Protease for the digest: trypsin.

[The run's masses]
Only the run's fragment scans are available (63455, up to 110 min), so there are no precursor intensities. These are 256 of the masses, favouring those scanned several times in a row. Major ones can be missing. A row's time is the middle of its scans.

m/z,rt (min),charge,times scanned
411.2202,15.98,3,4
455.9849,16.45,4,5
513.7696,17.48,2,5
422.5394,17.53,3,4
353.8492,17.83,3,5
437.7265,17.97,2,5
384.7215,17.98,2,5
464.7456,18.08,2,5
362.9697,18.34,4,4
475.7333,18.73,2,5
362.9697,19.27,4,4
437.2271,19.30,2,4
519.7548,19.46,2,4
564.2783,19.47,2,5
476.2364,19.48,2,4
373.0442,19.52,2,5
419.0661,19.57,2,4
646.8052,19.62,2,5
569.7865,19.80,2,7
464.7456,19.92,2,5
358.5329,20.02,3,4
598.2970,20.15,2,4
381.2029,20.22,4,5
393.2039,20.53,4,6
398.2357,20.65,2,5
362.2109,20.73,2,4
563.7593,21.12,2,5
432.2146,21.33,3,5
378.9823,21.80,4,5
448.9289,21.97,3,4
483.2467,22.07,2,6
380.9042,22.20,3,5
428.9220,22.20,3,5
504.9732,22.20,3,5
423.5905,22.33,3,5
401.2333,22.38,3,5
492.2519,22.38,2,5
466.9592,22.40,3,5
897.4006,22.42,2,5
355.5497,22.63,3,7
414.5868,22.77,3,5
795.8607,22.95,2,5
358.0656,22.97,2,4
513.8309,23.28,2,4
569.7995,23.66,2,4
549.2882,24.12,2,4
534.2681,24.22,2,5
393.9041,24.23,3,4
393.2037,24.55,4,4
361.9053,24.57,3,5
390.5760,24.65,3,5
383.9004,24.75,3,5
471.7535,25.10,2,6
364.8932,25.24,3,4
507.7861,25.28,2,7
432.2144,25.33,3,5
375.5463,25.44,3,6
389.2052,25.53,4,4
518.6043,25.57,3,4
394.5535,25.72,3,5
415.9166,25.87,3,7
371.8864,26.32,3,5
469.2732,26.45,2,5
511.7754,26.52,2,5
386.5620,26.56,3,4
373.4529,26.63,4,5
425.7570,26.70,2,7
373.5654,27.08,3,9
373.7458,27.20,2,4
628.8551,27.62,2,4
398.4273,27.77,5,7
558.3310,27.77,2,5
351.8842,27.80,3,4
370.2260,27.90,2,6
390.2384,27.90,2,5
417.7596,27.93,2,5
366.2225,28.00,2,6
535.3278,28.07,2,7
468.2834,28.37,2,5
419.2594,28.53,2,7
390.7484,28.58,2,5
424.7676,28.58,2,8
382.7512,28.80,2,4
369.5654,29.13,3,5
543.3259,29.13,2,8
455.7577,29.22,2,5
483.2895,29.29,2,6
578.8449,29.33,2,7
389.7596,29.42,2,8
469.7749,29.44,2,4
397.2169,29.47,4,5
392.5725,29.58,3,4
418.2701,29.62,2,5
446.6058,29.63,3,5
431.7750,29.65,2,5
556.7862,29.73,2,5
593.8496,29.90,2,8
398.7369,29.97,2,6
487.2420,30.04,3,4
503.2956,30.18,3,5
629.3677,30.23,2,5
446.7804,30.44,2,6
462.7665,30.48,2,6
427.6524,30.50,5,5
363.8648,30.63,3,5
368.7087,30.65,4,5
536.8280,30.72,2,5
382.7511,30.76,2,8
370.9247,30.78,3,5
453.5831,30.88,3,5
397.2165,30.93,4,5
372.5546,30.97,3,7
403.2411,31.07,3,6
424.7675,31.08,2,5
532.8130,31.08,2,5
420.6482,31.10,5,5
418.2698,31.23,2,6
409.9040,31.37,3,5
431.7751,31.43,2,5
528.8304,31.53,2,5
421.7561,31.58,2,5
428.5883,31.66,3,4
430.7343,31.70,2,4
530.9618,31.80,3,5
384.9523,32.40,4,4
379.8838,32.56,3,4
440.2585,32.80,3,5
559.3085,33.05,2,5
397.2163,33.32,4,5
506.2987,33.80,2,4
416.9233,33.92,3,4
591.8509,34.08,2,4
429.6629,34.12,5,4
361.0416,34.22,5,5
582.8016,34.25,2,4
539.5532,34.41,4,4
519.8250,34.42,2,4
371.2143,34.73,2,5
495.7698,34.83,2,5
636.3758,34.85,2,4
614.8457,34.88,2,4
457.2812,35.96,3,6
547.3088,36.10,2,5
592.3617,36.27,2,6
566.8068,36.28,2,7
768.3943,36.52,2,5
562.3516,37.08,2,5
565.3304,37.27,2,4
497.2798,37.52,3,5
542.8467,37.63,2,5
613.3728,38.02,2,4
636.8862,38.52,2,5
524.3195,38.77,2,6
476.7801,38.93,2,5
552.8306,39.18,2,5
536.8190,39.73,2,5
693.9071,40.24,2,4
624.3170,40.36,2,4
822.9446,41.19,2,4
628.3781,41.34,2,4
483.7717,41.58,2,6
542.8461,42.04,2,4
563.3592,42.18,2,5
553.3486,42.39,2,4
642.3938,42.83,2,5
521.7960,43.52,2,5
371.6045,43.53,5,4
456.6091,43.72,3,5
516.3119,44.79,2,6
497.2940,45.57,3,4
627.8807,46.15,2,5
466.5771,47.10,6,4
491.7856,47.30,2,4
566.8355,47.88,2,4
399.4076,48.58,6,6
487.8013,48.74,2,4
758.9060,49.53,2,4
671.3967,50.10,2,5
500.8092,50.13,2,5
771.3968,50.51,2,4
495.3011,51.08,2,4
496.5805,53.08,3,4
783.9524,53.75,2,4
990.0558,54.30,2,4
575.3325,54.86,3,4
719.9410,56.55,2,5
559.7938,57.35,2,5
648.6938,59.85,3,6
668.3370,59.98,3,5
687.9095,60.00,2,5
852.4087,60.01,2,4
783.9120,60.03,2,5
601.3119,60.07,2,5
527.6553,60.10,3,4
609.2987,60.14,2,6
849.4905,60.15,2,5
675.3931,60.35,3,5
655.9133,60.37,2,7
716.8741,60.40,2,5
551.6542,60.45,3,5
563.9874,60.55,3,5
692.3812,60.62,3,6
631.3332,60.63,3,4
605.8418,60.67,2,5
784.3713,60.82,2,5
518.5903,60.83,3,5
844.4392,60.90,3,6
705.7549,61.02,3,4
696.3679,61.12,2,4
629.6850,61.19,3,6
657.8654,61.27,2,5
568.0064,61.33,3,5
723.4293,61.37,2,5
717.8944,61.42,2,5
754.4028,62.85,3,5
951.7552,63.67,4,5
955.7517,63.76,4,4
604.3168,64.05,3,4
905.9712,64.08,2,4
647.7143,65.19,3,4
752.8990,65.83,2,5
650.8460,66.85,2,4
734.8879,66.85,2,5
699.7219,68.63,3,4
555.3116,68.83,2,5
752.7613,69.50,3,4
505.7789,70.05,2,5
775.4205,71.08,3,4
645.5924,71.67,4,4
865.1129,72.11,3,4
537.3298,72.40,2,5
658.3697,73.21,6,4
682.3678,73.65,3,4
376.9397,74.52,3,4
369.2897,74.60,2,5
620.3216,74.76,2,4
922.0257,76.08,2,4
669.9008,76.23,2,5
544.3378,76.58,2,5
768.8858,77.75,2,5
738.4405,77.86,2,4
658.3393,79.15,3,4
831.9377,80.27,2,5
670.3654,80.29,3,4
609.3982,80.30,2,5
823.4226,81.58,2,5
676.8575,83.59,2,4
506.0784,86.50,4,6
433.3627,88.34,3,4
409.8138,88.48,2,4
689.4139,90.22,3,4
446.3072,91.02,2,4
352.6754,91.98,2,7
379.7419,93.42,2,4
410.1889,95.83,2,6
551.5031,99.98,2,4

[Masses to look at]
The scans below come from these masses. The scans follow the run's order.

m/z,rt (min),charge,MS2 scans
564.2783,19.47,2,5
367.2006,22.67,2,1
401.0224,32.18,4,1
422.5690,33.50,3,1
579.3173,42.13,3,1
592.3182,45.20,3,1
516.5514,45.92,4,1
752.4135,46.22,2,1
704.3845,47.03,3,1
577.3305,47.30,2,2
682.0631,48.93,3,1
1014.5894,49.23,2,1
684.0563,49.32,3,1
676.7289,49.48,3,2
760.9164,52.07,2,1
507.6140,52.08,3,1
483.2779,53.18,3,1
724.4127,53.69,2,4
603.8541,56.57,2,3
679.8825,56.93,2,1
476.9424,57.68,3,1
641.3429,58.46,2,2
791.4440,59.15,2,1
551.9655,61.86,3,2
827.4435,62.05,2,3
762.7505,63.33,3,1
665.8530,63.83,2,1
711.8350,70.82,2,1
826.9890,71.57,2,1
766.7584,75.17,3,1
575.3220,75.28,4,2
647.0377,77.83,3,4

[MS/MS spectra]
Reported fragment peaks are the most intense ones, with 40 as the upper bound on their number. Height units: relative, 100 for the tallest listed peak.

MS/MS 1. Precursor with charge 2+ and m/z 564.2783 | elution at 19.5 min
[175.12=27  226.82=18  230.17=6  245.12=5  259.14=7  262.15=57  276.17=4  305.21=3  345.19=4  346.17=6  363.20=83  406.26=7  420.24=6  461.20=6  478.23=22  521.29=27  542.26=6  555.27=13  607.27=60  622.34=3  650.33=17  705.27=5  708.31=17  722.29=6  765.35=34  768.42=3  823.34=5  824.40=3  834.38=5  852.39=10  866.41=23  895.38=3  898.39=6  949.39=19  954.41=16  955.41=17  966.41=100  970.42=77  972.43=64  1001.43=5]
Peaks accounted for: y1 175.12, y2 276.17, y3 363.20, y4 478.23, y5 607.27, y6 722.29, b1 406.26, b2 521.29, b3 650.33, b4 765.35, b5 852.39, y2-NH3 259.14, y3-H2O 345.19, y3-NH3 346.17, y4-NH3 461.20, y6-NH3 705.27, b5-H2O 834.38, a3 622.34, a5 824.40, prec-H2O++ 555.27, tag ion 305.21
Proposed sequence: [+304.2071]-TDEDSTR
ID confidence: 99%
Runners-up: none

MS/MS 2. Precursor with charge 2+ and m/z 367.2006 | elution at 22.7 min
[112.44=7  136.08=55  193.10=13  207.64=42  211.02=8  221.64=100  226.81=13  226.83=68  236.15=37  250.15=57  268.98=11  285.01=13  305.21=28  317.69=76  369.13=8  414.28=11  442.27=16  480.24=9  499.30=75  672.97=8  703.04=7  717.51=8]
Peaks accounted for: -
Proposed sequence: unknown

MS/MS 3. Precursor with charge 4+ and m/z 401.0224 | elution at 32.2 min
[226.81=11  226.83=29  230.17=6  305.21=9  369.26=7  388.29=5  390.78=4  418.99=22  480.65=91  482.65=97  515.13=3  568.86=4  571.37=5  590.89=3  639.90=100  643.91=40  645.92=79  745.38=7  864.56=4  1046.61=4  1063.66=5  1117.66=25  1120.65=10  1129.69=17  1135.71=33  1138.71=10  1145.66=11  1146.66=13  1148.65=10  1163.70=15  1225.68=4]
Peaks accounted for: -
Proposed sequence: unknown

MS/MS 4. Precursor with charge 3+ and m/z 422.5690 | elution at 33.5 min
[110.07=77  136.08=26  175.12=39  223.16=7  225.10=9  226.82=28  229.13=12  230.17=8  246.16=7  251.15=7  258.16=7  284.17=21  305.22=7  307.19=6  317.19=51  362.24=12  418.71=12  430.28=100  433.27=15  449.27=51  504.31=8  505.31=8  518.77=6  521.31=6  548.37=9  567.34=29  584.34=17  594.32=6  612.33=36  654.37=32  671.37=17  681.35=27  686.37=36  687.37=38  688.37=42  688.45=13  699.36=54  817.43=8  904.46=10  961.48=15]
Peaks accounted for: y1 175.12, y2 246.16, y3 317.19, y4 430.28, y5 567.34, y5++ 284.17, y6 654.37, y7 817.43, y8 904.46, b1 362.24, b2 449.27, b3 612.33, b4 699.36, b5++ 418.71, y2-NH3 229.13, b3-H2O 594.32, b4-H2O 681.35, a3 584.34, a4 671.37, int. HL-CO 223.16, int. SH 225.10, int. HL 251.15, immonium H 110.07, immonium Y 136.08, tag ion 305.22
Proposed sequence: [+304.2071]-GSYSHLAAR
ID confidence: 99%
Runners-up: none

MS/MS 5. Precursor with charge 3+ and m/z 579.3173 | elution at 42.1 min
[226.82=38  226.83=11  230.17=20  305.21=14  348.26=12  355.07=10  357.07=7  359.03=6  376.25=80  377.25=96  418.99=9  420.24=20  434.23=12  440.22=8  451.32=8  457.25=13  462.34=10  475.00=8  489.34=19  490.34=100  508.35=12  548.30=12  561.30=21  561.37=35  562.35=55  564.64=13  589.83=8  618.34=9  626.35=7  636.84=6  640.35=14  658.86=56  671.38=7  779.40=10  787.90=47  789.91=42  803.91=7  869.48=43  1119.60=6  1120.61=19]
Peaks accounted for: y4 457.25, y6 671.38, y8 869.48, y11++ 658.86, b1 420.24, b2 548.30, b4++ 434.23, b7++ 589.83, b8++ 640.35, y4-NH3 440.22, tag ion 305.21
Proposed sequence: [+304.2071]-DQYRPTLTPQGR
ID confidence: 99%
Runners-up: none

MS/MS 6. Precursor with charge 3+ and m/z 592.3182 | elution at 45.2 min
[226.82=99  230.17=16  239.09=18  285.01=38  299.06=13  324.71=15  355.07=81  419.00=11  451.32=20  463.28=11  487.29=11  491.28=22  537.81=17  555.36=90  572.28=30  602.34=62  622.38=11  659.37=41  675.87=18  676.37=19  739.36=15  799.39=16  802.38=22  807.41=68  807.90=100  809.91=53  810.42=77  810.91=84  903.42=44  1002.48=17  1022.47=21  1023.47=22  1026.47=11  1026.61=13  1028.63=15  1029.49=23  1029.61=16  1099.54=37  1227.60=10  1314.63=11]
Peaks accounted for: y4 572.28, y7 903.42, y8 1002.48, y9 1099.54, y10 1227.60, y11 1314.63, b6++ 487.29, b7++ 537.81, b8++ 602.34, b9++ 675.87, b3-NH3 659.37, b9++ 13C 676.37
Proposed sequence: [+304.2071]-RSQPVTTEFYSR
ID confidence: 99%
Runners-up: none

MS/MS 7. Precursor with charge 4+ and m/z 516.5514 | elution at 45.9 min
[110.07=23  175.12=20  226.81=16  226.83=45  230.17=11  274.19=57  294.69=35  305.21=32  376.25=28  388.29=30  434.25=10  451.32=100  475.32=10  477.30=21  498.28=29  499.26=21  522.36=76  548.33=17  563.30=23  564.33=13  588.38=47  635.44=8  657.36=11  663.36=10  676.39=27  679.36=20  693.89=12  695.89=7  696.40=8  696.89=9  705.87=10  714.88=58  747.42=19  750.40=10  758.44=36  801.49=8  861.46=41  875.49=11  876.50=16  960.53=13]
Peaks accounted for: y1 451.32, y2 522.36, y3 635.44, b1 376.25, b2 477.30, b3 564.33, b4 679.36, b7++ 657.36, b8++ 714.88, b8-H2O++ 705.87, int. DK[+304.2071]D 663.36, int. DSDK[+304.2071] 750.40, tag ion 305.21
Proposed sequence: [+304.2071]-ATSDSDK[+304.2071]DLAK[+304.2071]
ID confidence: 99%
Runners-up: none
Likely also present: [+304.2071]-EEIANVHK[+304.2071] (3+, m/z 516.64): b2 563.30, y2 588.38, b3 676.39, b4 747.42, y4 801.49, b5 861.46, b6 960.53

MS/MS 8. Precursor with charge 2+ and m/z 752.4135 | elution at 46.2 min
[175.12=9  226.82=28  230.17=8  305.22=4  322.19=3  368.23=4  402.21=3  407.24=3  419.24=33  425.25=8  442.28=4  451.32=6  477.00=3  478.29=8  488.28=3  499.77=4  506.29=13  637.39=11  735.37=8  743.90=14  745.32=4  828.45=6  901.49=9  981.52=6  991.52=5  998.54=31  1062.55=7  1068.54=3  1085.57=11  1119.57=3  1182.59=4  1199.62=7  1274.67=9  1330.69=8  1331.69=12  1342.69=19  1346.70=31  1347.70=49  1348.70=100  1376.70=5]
Peaks accounted for: y1 175.12, y4 442.28, y8 901.49, y9 998.54, y9++ 499.77, y10 1085.57, b2 506.29, b5 828.45, b6 991.52, b7 1062.55, b8 1119.57, y3-NH3 368.23, y4-NH3 425.25, y9-NH3 981.52, y10-NH3 1068.54, b2-H2O 488.28, a2 478.29, prec-NH3++ 743.90, tag ion 305.22
Proposed sequence: [+304.2071]-NSPPQYAGPIR
ID confidence: 99%
Runners-up: none

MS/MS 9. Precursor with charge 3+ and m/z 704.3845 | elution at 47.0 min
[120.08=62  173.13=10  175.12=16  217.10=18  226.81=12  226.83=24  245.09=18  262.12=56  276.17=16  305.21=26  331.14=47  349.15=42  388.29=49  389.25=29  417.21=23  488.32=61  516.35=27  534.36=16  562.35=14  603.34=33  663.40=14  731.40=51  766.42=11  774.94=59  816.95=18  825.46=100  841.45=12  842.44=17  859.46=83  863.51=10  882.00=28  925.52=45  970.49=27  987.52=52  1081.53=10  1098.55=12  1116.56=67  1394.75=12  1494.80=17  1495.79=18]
Peaks accounted for: y1 175.12, y2 276.17, y3 389.25, y4 488.32, y5 603.34, y6 731.40, y7 859.46, y8 987.52, y9 1116.56, y10++ 774.94, y11++ 825.46, y12++ 882.00, y13++ 925.52, b2 262.12, b3 349.15, y7-H2O 841.45, y7-NH3 842.44, y8-NH3 970.49, y9-H2O 1098.55, y10-NH3++ 766.42, y11-NH3++ 816.95, b2-NH3 245.09, b3-H2O 331.14, int. TK[+304.2071]-H2O 516.35, int. TK[+304.2071] 534.36, int. K[+304.2071]E 562.35, int. TK[+304.2071]E 663.40, immonium F 120.08, tag ion 305.21
Proposed sequence: FNSLTK[+304.2071]EQQQDVITR
ID confidence: 99%
Runners-up: none

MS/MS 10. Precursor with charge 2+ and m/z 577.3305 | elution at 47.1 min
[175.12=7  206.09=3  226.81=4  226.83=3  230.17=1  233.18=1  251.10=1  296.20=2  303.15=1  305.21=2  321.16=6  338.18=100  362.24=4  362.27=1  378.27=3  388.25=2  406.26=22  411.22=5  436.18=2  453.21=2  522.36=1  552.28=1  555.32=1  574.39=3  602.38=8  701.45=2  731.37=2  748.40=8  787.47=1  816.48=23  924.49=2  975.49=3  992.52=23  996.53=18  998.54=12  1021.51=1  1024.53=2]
Peaks accounted for: y1 175.12, y2 338.18, y3 453.21, y4 552.28, y6 748.40, b1 406.26, b3 602.38, b4 701.45, b5 816.48, y2-NH3 321.16, y3-NH3 436.18, y6-NH3 731.37, a1 378.27, a3 574.39, int. PVV 296.20, int. PVVD 411.22, tag ion 305.21
Proposed sequence: [+304.2071]-TPVVDYR
ID confidence: 99%
Runners-up: none

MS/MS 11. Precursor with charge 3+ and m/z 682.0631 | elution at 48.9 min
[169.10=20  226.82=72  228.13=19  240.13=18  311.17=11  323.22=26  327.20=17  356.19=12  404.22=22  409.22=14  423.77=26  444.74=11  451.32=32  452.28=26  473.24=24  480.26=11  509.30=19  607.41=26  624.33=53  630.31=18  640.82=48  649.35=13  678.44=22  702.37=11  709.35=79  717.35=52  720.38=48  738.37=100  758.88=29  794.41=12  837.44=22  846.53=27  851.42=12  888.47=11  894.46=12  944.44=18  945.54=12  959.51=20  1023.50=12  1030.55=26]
Peaks accounted for: -
Proposed sequence: no peptide assigned

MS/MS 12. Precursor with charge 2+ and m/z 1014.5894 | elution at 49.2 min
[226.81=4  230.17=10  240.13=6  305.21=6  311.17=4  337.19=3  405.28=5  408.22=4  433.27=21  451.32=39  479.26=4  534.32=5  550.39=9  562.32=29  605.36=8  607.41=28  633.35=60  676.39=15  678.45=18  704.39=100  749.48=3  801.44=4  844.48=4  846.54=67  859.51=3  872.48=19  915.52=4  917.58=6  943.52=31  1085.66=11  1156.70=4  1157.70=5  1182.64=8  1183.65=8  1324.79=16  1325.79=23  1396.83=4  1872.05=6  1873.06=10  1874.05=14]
Peaks accounted for: y1 451.32, y2 550.39, y3 607.41, y4 678.45, y5 749.48, y6 846.54, y7 917.58, y9 1085.66, y10 1156.70, y12 1324.79, b1 433.27, b2 562.32, b3 633.35, b4 704.39, b5 801.44, b6 872.48, b7 943.52, b10 1182.64, a1 405.28, a2 534.32, a3 605.36, a4 676.39, a6 844.48, a7 915.52, int. AAP 240.13, int. AAPA 311.17, int. APAP 337.19, int. PAAAP 408.22, int. PAAAPA 479.26, tag ion 305.21, y10 13C 1157.70, b10 13C 1183.65, y12 13C 1325.79
Proposed sequence: [+304.2071]-QEAAPAAAPAPAAGVK[+304.2071]
ID confidence: 99%
Runners-up: none

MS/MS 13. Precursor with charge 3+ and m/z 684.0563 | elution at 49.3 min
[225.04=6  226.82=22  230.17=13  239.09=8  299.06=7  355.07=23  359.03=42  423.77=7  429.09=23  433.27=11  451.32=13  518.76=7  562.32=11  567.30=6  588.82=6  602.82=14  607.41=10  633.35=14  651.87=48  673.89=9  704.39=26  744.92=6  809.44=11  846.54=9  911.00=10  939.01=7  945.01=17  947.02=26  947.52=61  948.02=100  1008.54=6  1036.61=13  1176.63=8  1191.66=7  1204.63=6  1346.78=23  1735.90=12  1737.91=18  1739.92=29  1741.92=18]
Peaks accounted for: -
Proposed sequence: no peptide assigned

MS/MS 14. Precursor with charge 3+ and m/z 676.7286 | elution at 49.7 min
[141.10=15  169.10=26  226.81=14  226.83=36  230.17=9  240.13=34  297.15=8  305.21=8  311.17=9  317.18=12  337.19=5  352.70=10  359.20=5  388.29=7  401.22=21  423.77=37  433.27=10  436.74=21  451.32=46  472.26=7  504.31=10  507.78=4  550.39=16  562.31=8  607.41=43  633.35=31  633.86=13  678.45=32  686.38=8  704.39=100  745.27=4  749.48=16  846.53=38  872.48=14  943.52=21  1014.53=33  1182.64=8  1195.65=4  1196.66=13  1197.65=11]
Same neutral mass as scan 12, at another charge and at about the same time. The peaks in common include that scan's b7, b10, y1, y2, y3, y4, y5 and y6.
Peaks accounted for: y1 451.32, y2 550.39, y3 607.41, y4 678.45, y5 749.48, y6 846.53, y6++ 423.77, b1 433.27, b2 562.31, b3 633.35, b4 704.39, b6 872.48, b7 943.52, b10 1182.64, b4-H2O 686.38, int. AP-CO 141.10, int. AP 169.10, int. AAP 240.13, int. PAAG 297.15, int. AAPA 311.17, int. APAP 337.19, tag ion 305.21
Proposed sequence: [+304.2071]-QEAAPAAAPAPAAGVK[+304.2071]
ID confidence: 99%
Runners-up: none

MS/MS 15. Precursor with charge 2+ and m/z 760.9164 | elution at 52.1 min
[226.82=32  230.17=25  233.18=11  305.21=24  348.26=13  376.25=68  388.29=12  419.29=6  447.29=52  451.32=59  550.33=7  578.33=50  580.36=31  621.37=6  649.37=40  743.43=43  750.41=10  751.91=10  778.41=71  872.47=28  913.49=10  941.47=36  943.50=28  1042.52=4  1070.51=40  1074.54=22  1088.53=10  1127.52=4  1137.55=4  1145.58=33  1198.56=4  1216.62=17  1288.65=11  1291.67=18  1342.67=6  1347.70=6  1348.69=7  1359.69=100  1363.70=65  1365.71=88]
Peaks accounted for: y1 451.32, y2 580.36, y3 743.43, y4 872.47, y5 943.50, y6 1074.54, y7 1145.58, b1 376.25, b2 447.29, b3 578.33, b4 649.37, b5 778.41, b6 941.47, b7 1070.51, a1 348.26, a2 419.29, a3 550.33, a4 621.37, a5 750.41, a7 1042.52, prec-H2O++ 751.91, tag ion 305.21
Proposed sequence: [+304.2071]-AAMAEYEK[+304.2071]
ID confidence: 99%
Runners-up: none

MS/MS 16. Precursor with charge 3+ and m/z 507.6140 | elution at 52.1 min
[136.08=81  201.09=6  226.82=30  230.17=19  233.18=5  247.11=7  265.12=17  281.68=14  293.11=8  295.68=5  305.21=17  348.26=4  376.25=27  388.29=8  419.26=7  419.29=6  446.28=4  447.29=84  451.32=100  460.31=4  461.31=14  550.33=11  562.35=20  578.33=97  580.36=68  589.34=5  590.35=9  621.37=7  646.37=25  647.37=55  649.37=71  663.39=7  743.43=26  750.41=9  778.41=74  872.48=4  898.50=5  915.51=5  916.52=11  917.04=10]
Same neutral mass as scan 15, at another charge and at about the same time. Recurring here: that scan's b2, b3, b4, b5, y1, y2, y3 and y4.
Peaks accounted for: y1 451.32, y2 580.36, y3 743.43, y4 872.48, b1 376.25, b2 447.29, b3 578.33, b4 649.37, b5 778.41, y2-H2O 562.35, y2-H2O++ 281.68, a1 348.26, a2 419.29, a3 550.33, a4 621.37, a5 750.41, int. AE 201.09, int. EY-CO 265.12, int. EY 293.11, immonium Y 136.08, tag ion 305.21
Proposed sequence: [+304.2071]-AAMAEYEK[+304.2071]
ID confidence: 99%
Runners-up: none

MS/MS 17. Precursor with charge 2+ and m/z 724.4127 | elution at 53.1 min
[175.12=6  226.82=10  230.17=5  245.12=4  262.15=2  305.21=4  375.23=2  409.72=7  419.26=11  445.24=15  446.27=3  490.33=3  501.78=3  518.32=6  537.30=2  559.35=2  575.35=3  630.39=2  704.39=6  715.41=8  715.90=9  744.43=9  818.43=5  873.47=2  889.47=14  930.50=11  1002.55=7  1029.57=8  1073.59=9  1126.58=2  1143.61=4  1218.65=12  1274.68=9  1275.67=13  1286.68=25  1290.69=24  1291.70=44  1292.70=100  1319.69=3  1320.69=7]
Peaks accounted for: y1 175.12, y2 262.15, y3 375.23, y4 446.27, y5 559.35, y6 630.39, y7 744.43, y8 873.47, y9 930.50, y10 1029.57, b1 419.26, b2 518.32, b3 575.35, b4 704.39, b5 818.43, b6 889.47, b7 1002.55, b8 1073.59, y2-NH3 245.12, a2 490.33, prec-H2O++ 715.41, prec-NH3++ 715.90, tag ion 305.21
Proposed sequence: [+304.2071]-NVGENALAISR
ID confidence: 99%
Runners-up: none

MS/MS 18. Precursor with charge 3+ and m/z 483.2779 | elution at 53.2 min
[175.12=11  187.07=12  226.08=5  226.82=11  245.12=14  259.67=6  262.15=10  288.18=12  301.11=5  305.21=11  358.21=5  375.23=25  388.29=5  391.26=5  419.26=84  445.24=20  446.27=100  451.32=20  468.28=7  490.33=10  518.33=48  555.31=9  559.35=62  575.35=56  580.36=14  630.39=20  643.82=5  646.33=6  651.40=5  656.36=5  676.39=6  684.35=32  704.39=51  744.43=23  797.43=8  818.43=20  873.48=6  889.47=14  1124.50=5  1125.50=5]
Same neutral mass as scan 17, at another charge and at about the same time. Recurring here: that scan's y1, y2, y3, y4, y5, y6, y7 and y8.
Peaks accounted for: y1 175.12, y2 262.15, y3 375.23, y4 446.27, y5 559.35, y6 630.39, y7 744.43, y8 873.48, b1 419.26, b2 518.33, b3 575.35, b4 704.39, b5 818.43, b6 889.47, y2-NH3 245.12, y3-NH3 358.21, a1 391.26, a2 490.33, a4 676.39, int. GE 187.07, int. GEN 301.11, tag ion 305.21
Proposed sequence: [+304.2071]-NVGENALAISR
ID confidence: 99%
Runners-up: none

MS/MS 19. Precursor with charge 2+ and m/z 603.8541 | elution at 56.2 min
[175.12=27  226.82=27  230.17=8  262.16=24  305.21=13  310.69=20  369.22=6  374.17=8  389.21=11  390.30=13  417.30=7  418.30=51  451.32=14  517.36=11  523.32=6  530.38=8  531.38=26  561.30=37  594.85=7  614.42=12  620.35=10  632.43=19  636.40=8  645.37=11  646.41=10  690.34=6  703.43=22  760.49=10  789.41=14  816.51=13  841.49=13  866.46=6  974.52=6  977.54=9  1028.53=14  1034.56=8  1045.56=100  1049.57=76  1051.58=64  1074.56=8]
Peaks accounted for: y1 175.12, y5 561.30, y6 690.34, y7 789.41, b1 418.30, b2 517.36, b3 646.41, b4 703.43, b5 816.51, y3-NH3 374.17, a1 390.30, prec-H2O++ 594.85, tag ion 305.21
Proposed sequence: [+304.2071]-IVEGLSER
ID confidence: 99%
Runners-up: none

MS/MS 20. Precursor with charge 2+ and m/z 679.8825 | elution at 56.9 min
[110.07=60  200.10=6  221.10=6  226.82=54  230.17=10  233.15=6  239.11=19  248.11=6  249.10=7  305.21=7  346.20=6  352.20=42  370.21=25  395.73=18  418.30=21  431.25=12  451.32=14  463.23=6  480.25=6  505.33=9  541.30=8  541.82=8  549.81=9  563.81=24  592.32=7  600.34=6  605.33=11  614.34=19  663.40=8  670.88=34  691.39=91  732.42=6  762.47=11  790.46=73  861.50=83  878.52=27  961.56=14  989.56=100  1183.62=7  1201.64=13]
Peaks accounted for: y2 233.15, y3 370.21, b1 418.30, b2 505.33, b4 691.39, b5 790.46, b6 861.50, b7 989.56, b8++ 563.81, b9++ 614.34, y3-H2O 352.20, y4-H2O 480.25, b9-H2O++ 605.33, a4 663.40, a5 762.47, a7 961.56, prec-H2O++ 670.88, int. AQ 200.10, int. HT-H2O 221.10, int. HT 239.11, immonium H 110.07, tag ion 305.21
Proposed sequence: [+304.2071]-LSGEVAQHTL
ID confidence: 99%
Runners-up: none

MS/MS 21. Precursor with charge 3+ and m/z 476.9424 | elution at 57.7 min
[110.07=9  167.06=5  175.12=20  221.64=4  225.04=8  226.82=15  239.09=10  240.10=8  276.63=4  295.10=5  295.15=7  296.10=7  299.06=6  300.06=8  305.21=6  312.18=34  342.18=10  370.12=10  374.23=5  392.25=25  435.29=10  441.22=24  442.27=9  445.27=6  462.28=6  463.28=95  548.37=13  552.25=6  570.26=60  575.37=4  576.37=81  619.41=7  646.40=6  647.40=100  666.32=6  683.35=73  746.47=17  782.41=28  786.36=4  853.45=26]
Peaks accounted for: y1 175.12, y2 312.18, y3 441.22, y4 570.26, y5 683.35, y5++ 342.18, y6 782.41, y7 853.45, b1 392.25, b2 463.28, b3 576.37, b4 647.40, b5 746.47, y2-NH3 295.15, y4-H2O 552.25, y4-H2O++ 276.63, y5-NH3 666.32, b2-H2O 445.27, a2 435.29, a3 548.37, a4 619.41, immonium H 110.07, tag ion 305.21
Proposed sequence: [+304.2071]-SAIAVLEEHR
ID confidence: 99%
Runners-up: none

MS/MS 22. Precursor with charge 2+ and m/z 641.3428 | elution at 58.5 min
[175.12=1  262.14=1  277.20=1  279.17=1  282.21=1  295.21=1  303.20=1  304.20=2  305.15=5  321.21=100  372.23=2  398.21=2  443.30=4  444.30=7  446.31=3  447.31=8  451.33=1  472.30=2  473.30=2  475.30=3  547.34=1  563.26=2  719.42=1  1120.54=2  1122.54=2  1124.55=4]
Peaks accounted for: y1 175.12, y5 563.26, b4 719.42
Proposed sequence: [+304.2071]-SLVDMAADR
ID confidence: 90%
Runners-up: none

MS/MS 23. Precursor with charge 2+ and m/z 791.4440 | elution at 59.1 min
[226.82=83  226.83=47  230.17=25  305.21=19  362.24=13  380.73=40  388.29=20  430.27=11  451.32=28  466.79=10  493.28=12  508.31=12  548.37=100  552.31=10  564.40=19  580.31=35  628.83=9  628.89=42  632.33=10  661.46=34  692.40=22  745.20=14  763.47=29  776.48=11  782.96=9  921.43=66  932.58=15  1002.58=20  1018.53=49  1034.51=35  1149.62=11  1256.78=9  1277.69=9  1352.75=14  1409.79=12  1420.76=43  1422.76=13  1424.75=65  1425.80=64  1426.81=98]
Peaks accounted for: y1 451.32, y2 548.37, y3 661.46, y4 776.48, y6 1002.58, b1 362.24, b2 493.28, b3 580.31, b6 921.43, b7 1034.51, a3 552.31, tag ion 305.21
Proposed sequence: [+304.2071]-GMSPEDLPK[+304.2071]
ID confidence: 50%
Runners-up: [+304.2071]-GM[+15.9949]APEDLPK[+304.2071] (prob. 45%)

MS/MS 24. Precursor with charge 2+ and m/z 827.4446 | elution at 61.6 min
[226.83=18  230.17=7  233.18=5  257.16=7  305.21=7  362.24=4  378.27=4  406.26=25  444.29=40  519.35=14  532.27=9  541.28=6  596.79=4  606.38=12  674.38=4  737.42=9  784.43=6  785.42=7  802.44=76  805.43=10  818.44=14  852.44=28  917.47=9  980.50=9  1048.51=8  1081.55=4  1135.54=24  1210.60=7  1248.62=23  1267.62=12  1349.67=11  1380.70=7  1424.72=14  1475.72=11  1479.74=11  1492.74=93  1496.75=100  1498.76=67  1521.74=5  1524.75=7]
Peaks accounted for: y4 444.29, y6 674.38, y7 802.44, y8 917.47, y9 1048.51, y10 1135.54, y11 1248.62, b1 406.26, b2 519.35, b3 606.38, b4 737.42, b5 852.44, b6 980.50, b7 1081.55, b8 1210.60, b9 1267.62, b10 1380.70, y2-NH3 257.16, y7-H2O 784.43, y7-NH3 785.42, a1 378.27, prec-H2O++ 818.44, tag ion 305.21
Proposed sequence: [+304.2071]-TISMDQTEGLVR
ID confidence: 99%
Runners-up: none

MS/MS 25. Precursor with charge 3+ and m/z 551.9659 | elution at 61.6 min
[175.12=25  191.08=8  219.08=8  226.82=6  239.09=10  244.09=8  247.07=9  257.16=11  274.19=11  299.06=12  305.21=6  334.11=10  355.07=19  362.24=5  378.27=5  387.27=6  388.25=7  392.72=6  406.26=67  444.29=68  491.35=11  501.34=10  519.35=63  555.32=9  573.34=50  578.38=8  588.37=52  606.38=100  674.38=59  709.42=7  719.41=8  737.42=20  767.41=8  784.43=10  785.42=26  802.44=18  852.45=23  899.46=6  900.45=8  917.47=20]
Same neutral mass as scan 24, in a different charge state and at about the same time. Recurring here: that scan's b2, b3, b4, b5, y4, y6, y7 and y8.
Peaks accounted for: y1 175.12, y2 274.19, y3 387.27, y4 444.29, y5 573.34, y6 674.38, y7 802.44, y8 917.47, b1 406.26, b2 519.35, b3 606.38, b4 737.42, b5 852.45, y2-NH3 257.16, y5-H2O 555.32, y7-H2O 784.43, y7-NH3 785.42, y7-H2O++ 392.72, y8-H2O 899.46, y8-NH3 900.45, b2-H2O 501.34, b3-H2O 588.37, b4-H2O 719.41, a1 378.27, a2 491.35, a3 578.38, a4 709.42, int. SM-CO 191.08, int. SM 219.08, int. DQ 244.09, int. MD 247.07, int. SMD 334.11, tag ion 305.21
Proposed sequence: [+304.2071]-TISMDQTEGLVR
ID confidence: 99%
Runners-up: none

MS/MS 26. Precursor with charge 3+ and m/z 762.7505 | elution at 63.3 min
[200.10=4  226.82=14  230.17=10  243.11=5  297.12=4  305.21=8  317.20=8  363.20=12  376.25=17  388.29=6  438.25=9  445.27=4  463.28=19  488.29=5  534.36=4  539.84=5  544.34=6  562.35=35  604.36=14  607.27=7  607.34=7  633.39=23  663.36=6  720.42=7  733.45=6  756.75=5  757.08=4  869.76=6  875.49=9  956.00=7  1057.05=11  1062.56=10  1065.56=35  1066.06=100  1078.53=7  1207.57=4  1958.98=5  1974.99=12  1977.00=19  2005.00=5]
Peaks accounted for: y6++ 539.84, y7++ 604.36, b1 376.25, b2 463.28, b4 607.34, b5 720.42, b8 1078.53, b9 1207.57, b2-H2O 445.27, tag ion 305.21
Proposed sequence: [+304.2071]-ASSGLNEDEIQK[+304.2071]MVR via the M+1 peak
ID confidence: 85%
Runners-up: none

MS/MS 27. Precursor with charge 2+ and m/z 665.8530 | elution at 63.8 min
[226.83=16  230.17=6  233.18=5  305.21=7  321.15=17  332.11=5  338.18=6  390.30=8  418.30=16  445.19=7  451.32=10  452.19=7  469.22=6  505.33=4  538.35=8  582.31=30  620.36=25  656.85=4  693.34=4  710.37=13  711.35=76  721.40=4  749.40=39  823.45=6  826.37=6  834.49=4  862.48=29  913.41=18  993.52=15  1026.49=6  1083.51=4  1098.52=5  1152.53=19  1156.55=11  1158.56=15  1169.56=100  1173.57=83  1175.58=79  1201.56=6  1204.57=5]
Peaks accounted for: y2 338.18, y3 469.22, y4 582.31, y5 711.35, y6 826.37, y7 913.41, b1 418.30, b2 505.33, b3 620.36, b4 749.40, b5 862.48, b6 993.52, y2-NH3 321.15, y3-NH3 452.19, y5-H2O 693.34, a1 390.30, a4 721.40, a5 834.49, prec-H2O++ 656.85, int. SDE 332.11, int. SDEL 445.19, tag ion 305.21
Proposed sequence: [+304.2071]-ISDELMYR
ID confidence: 99%
Runners-up: none

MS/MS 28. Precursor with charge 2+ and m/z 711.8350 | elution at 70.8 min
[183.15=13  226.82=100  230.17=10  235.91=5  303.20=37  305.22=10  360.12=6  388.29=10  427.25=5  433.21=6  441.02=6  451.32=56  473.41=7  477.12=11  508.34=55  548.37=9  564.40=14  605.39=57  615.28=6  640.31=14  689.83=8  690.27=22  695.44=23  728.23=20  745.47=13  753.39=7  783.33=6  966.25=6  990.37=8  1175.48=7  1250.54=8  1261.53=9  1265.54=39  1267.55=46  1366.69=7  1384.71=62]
Peaks accounted for: -
Proposed sequence: no reliable match

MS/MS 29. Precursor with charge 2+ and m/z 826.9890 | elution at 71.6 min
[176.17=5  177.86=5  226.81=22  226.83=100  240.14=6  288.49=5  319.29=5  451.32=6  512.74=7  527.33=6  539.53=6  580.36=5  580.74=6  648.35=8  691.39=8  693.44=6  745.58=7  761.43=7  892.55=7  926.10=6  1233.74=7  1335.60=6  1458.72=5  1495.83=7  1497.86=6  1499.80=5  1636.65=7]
Peaks accounted for: y1 451.32, y2 580.36, y3 693.44, y5 892.55, y8 1233.74, b3 648.35, b4 761.43
Proposed sequence: [+304.2071]-DEVLAQLEK[+304.2071]
ID confidence: 90%
Runners-up: none

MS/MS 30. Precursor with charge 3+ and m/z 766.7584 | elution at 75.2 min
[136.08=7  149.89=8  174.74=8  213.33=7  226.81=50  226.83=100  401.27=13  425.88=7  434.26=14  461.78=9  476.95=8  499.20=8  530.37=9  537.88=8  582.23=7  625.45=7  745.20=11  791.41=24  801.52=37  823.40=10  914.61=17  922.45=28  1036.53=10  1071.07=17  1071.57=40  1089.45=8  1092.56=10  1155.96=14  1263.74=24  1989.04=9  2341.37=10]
Peaks accounted for: y4 801.52, y4++ 401.27, y5 914.61, y8 1263.74, b1 434.26, b4 791.41, b5 922.45, b7 1092.56, immonium Y 136.08
Proposed sequence: [+304.2071]-EVEEMIGYEIPK[+304.2071]PR
ID confidence: 99%
Runners-up: none

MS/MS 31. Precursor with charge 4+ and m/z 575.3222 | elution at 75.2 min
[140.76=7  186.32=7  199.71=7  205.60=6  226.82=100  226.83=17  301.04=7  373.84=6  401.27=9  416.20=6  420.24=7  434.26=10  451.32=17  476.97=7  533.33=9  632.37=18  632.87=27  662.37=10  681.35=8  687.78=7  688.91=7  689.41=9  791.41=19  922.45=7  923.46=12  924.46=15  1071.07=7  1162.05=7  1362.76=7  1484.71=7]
The same neutral mass as scan 30, at another charge and at about the same time. Shared peaks include scan 30's b1, b4, b5 and y4++.
Peaks accounted for: y4++ 401.27, y8++ 632.37, y9++ 688.91, b1 434.26, b2 533.33, b3 662.37, b4 791.41, b5 922.45, y8++ 13C 632.87
Proposed sequence: [+304.2071]-EVEEMIGYEIPK[+304.2071]PR
ID confidence: 99%
Runners-up: none

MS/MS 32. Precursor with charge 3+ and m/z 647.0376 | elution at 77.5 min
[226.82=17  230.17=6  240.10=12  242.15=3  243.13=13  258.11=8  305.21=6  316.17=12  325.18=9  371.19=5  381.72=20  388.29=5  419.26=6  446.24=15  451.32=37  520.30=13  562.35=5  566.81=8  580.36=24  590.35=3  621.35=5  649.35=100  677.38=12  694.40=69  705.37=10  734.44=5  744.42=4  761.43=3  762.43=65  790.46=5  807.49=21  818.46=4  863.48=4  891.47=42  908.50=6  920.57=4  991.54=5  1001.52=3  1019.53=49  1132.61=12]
Peaks accounted for: y1 451.32, y2 580.36, y3 694.40, y4 807.49, y5 920.57, b1 419.26, b2 520.30, b3 649.35, b4 762.43, b5 891.47, b6 1019.53, b7 1132.61, y2-H2O 562.35, y3-NH3 677.38, y4-NH3 790.46, b4-H2O 744.42, b6-H2O 1001.52, a3 621.35, a4 734.44, a5 863.48, a6 991.54, int. EQ-H2O 240.10, int. QL 242.15, int. EL 243.13, int. EQ 258.11, int. LEQ 371.19, tag ion 305.21
Proposed sequence: [+304.2071]-NTELEQLINEK[+304.2071]
ID confidence: 99%
Runners-up: none

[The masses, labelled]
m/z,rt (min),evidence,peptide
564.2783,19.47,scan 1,[+304.2071]-TDEDSTR
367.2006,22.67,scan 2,unassigned
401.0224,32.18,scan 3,unassigned
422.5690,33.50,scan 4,[+304.2071]-GSYSHLAAR
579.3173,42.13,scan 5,[+304.2071]-DQYRPTLTPQGR
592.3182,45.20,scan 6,[+304.2071]-RSQPVTTEFYSR
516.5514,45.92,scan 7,[+304.2071]-ATSDSDK[+304.2071]DLAK[+304.2071]
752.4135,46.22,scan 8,[+304.2071]-NSPPQYAGPIR
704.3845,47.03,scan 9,FNSLTK[+304.2071]EQQQDVITR
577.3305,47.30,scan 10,[+304.2071]-TPVVDYR
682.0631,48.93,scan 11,unassigned
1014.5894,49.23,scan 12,[+304.2071]-QEAAPAAAPAPAAGVK[+304.2071]
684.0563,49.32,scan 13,unassigned
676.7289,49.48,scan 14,[+304.2071]-QEAAPAAAPAPAAGVK[+304.2071]
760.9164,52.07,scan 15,[+304.2071]-AAMAEYEK[+304.2071]
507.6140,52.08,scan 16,[+304.2071]-AAMAEYEK[+304.2071]
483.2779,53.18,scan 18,[+304.2071]-NVGENALAISR
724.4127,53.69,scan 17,[+304.2071]-NVGENALAISR
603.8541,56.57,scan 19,[+304.2071]-IVEGLSER
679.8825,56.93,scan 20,[+304.2071]-LSGEVAQHTL
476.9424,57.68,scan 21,[+304.2071]-SAIAVLEEHR
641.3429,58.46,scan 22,[+304.2071]-SLVDMAADR
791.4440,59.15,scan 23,[+304.2071]-GMSPEDLPK[+304.2071] (uncertain)
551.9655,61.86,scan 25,[+304.2071]-TISMDQTEGLVR
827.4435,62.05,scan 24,[+304.2071]-TISMDQTEGLVR
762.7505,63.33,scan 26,[+304.2071]-ASSGLNEDEIQK[+304.2071]MVR via the M+1 peak
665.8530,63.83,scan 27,[+304.2071]-ISDELMYR
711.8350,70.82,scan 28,unassigned
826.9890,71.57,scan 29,[+304.2071]-DEVLAQLEK[+304.2071]
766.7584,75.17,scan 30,[+304.2071]-EVEEMIGYEIPK[+304.2071]PR
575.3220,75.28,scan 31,[+304.2071]-EVEEMIGYEIPK[+304.2071]PR
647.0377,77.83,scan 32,[+304.2071]-NTELEQLINEK[+304.2071]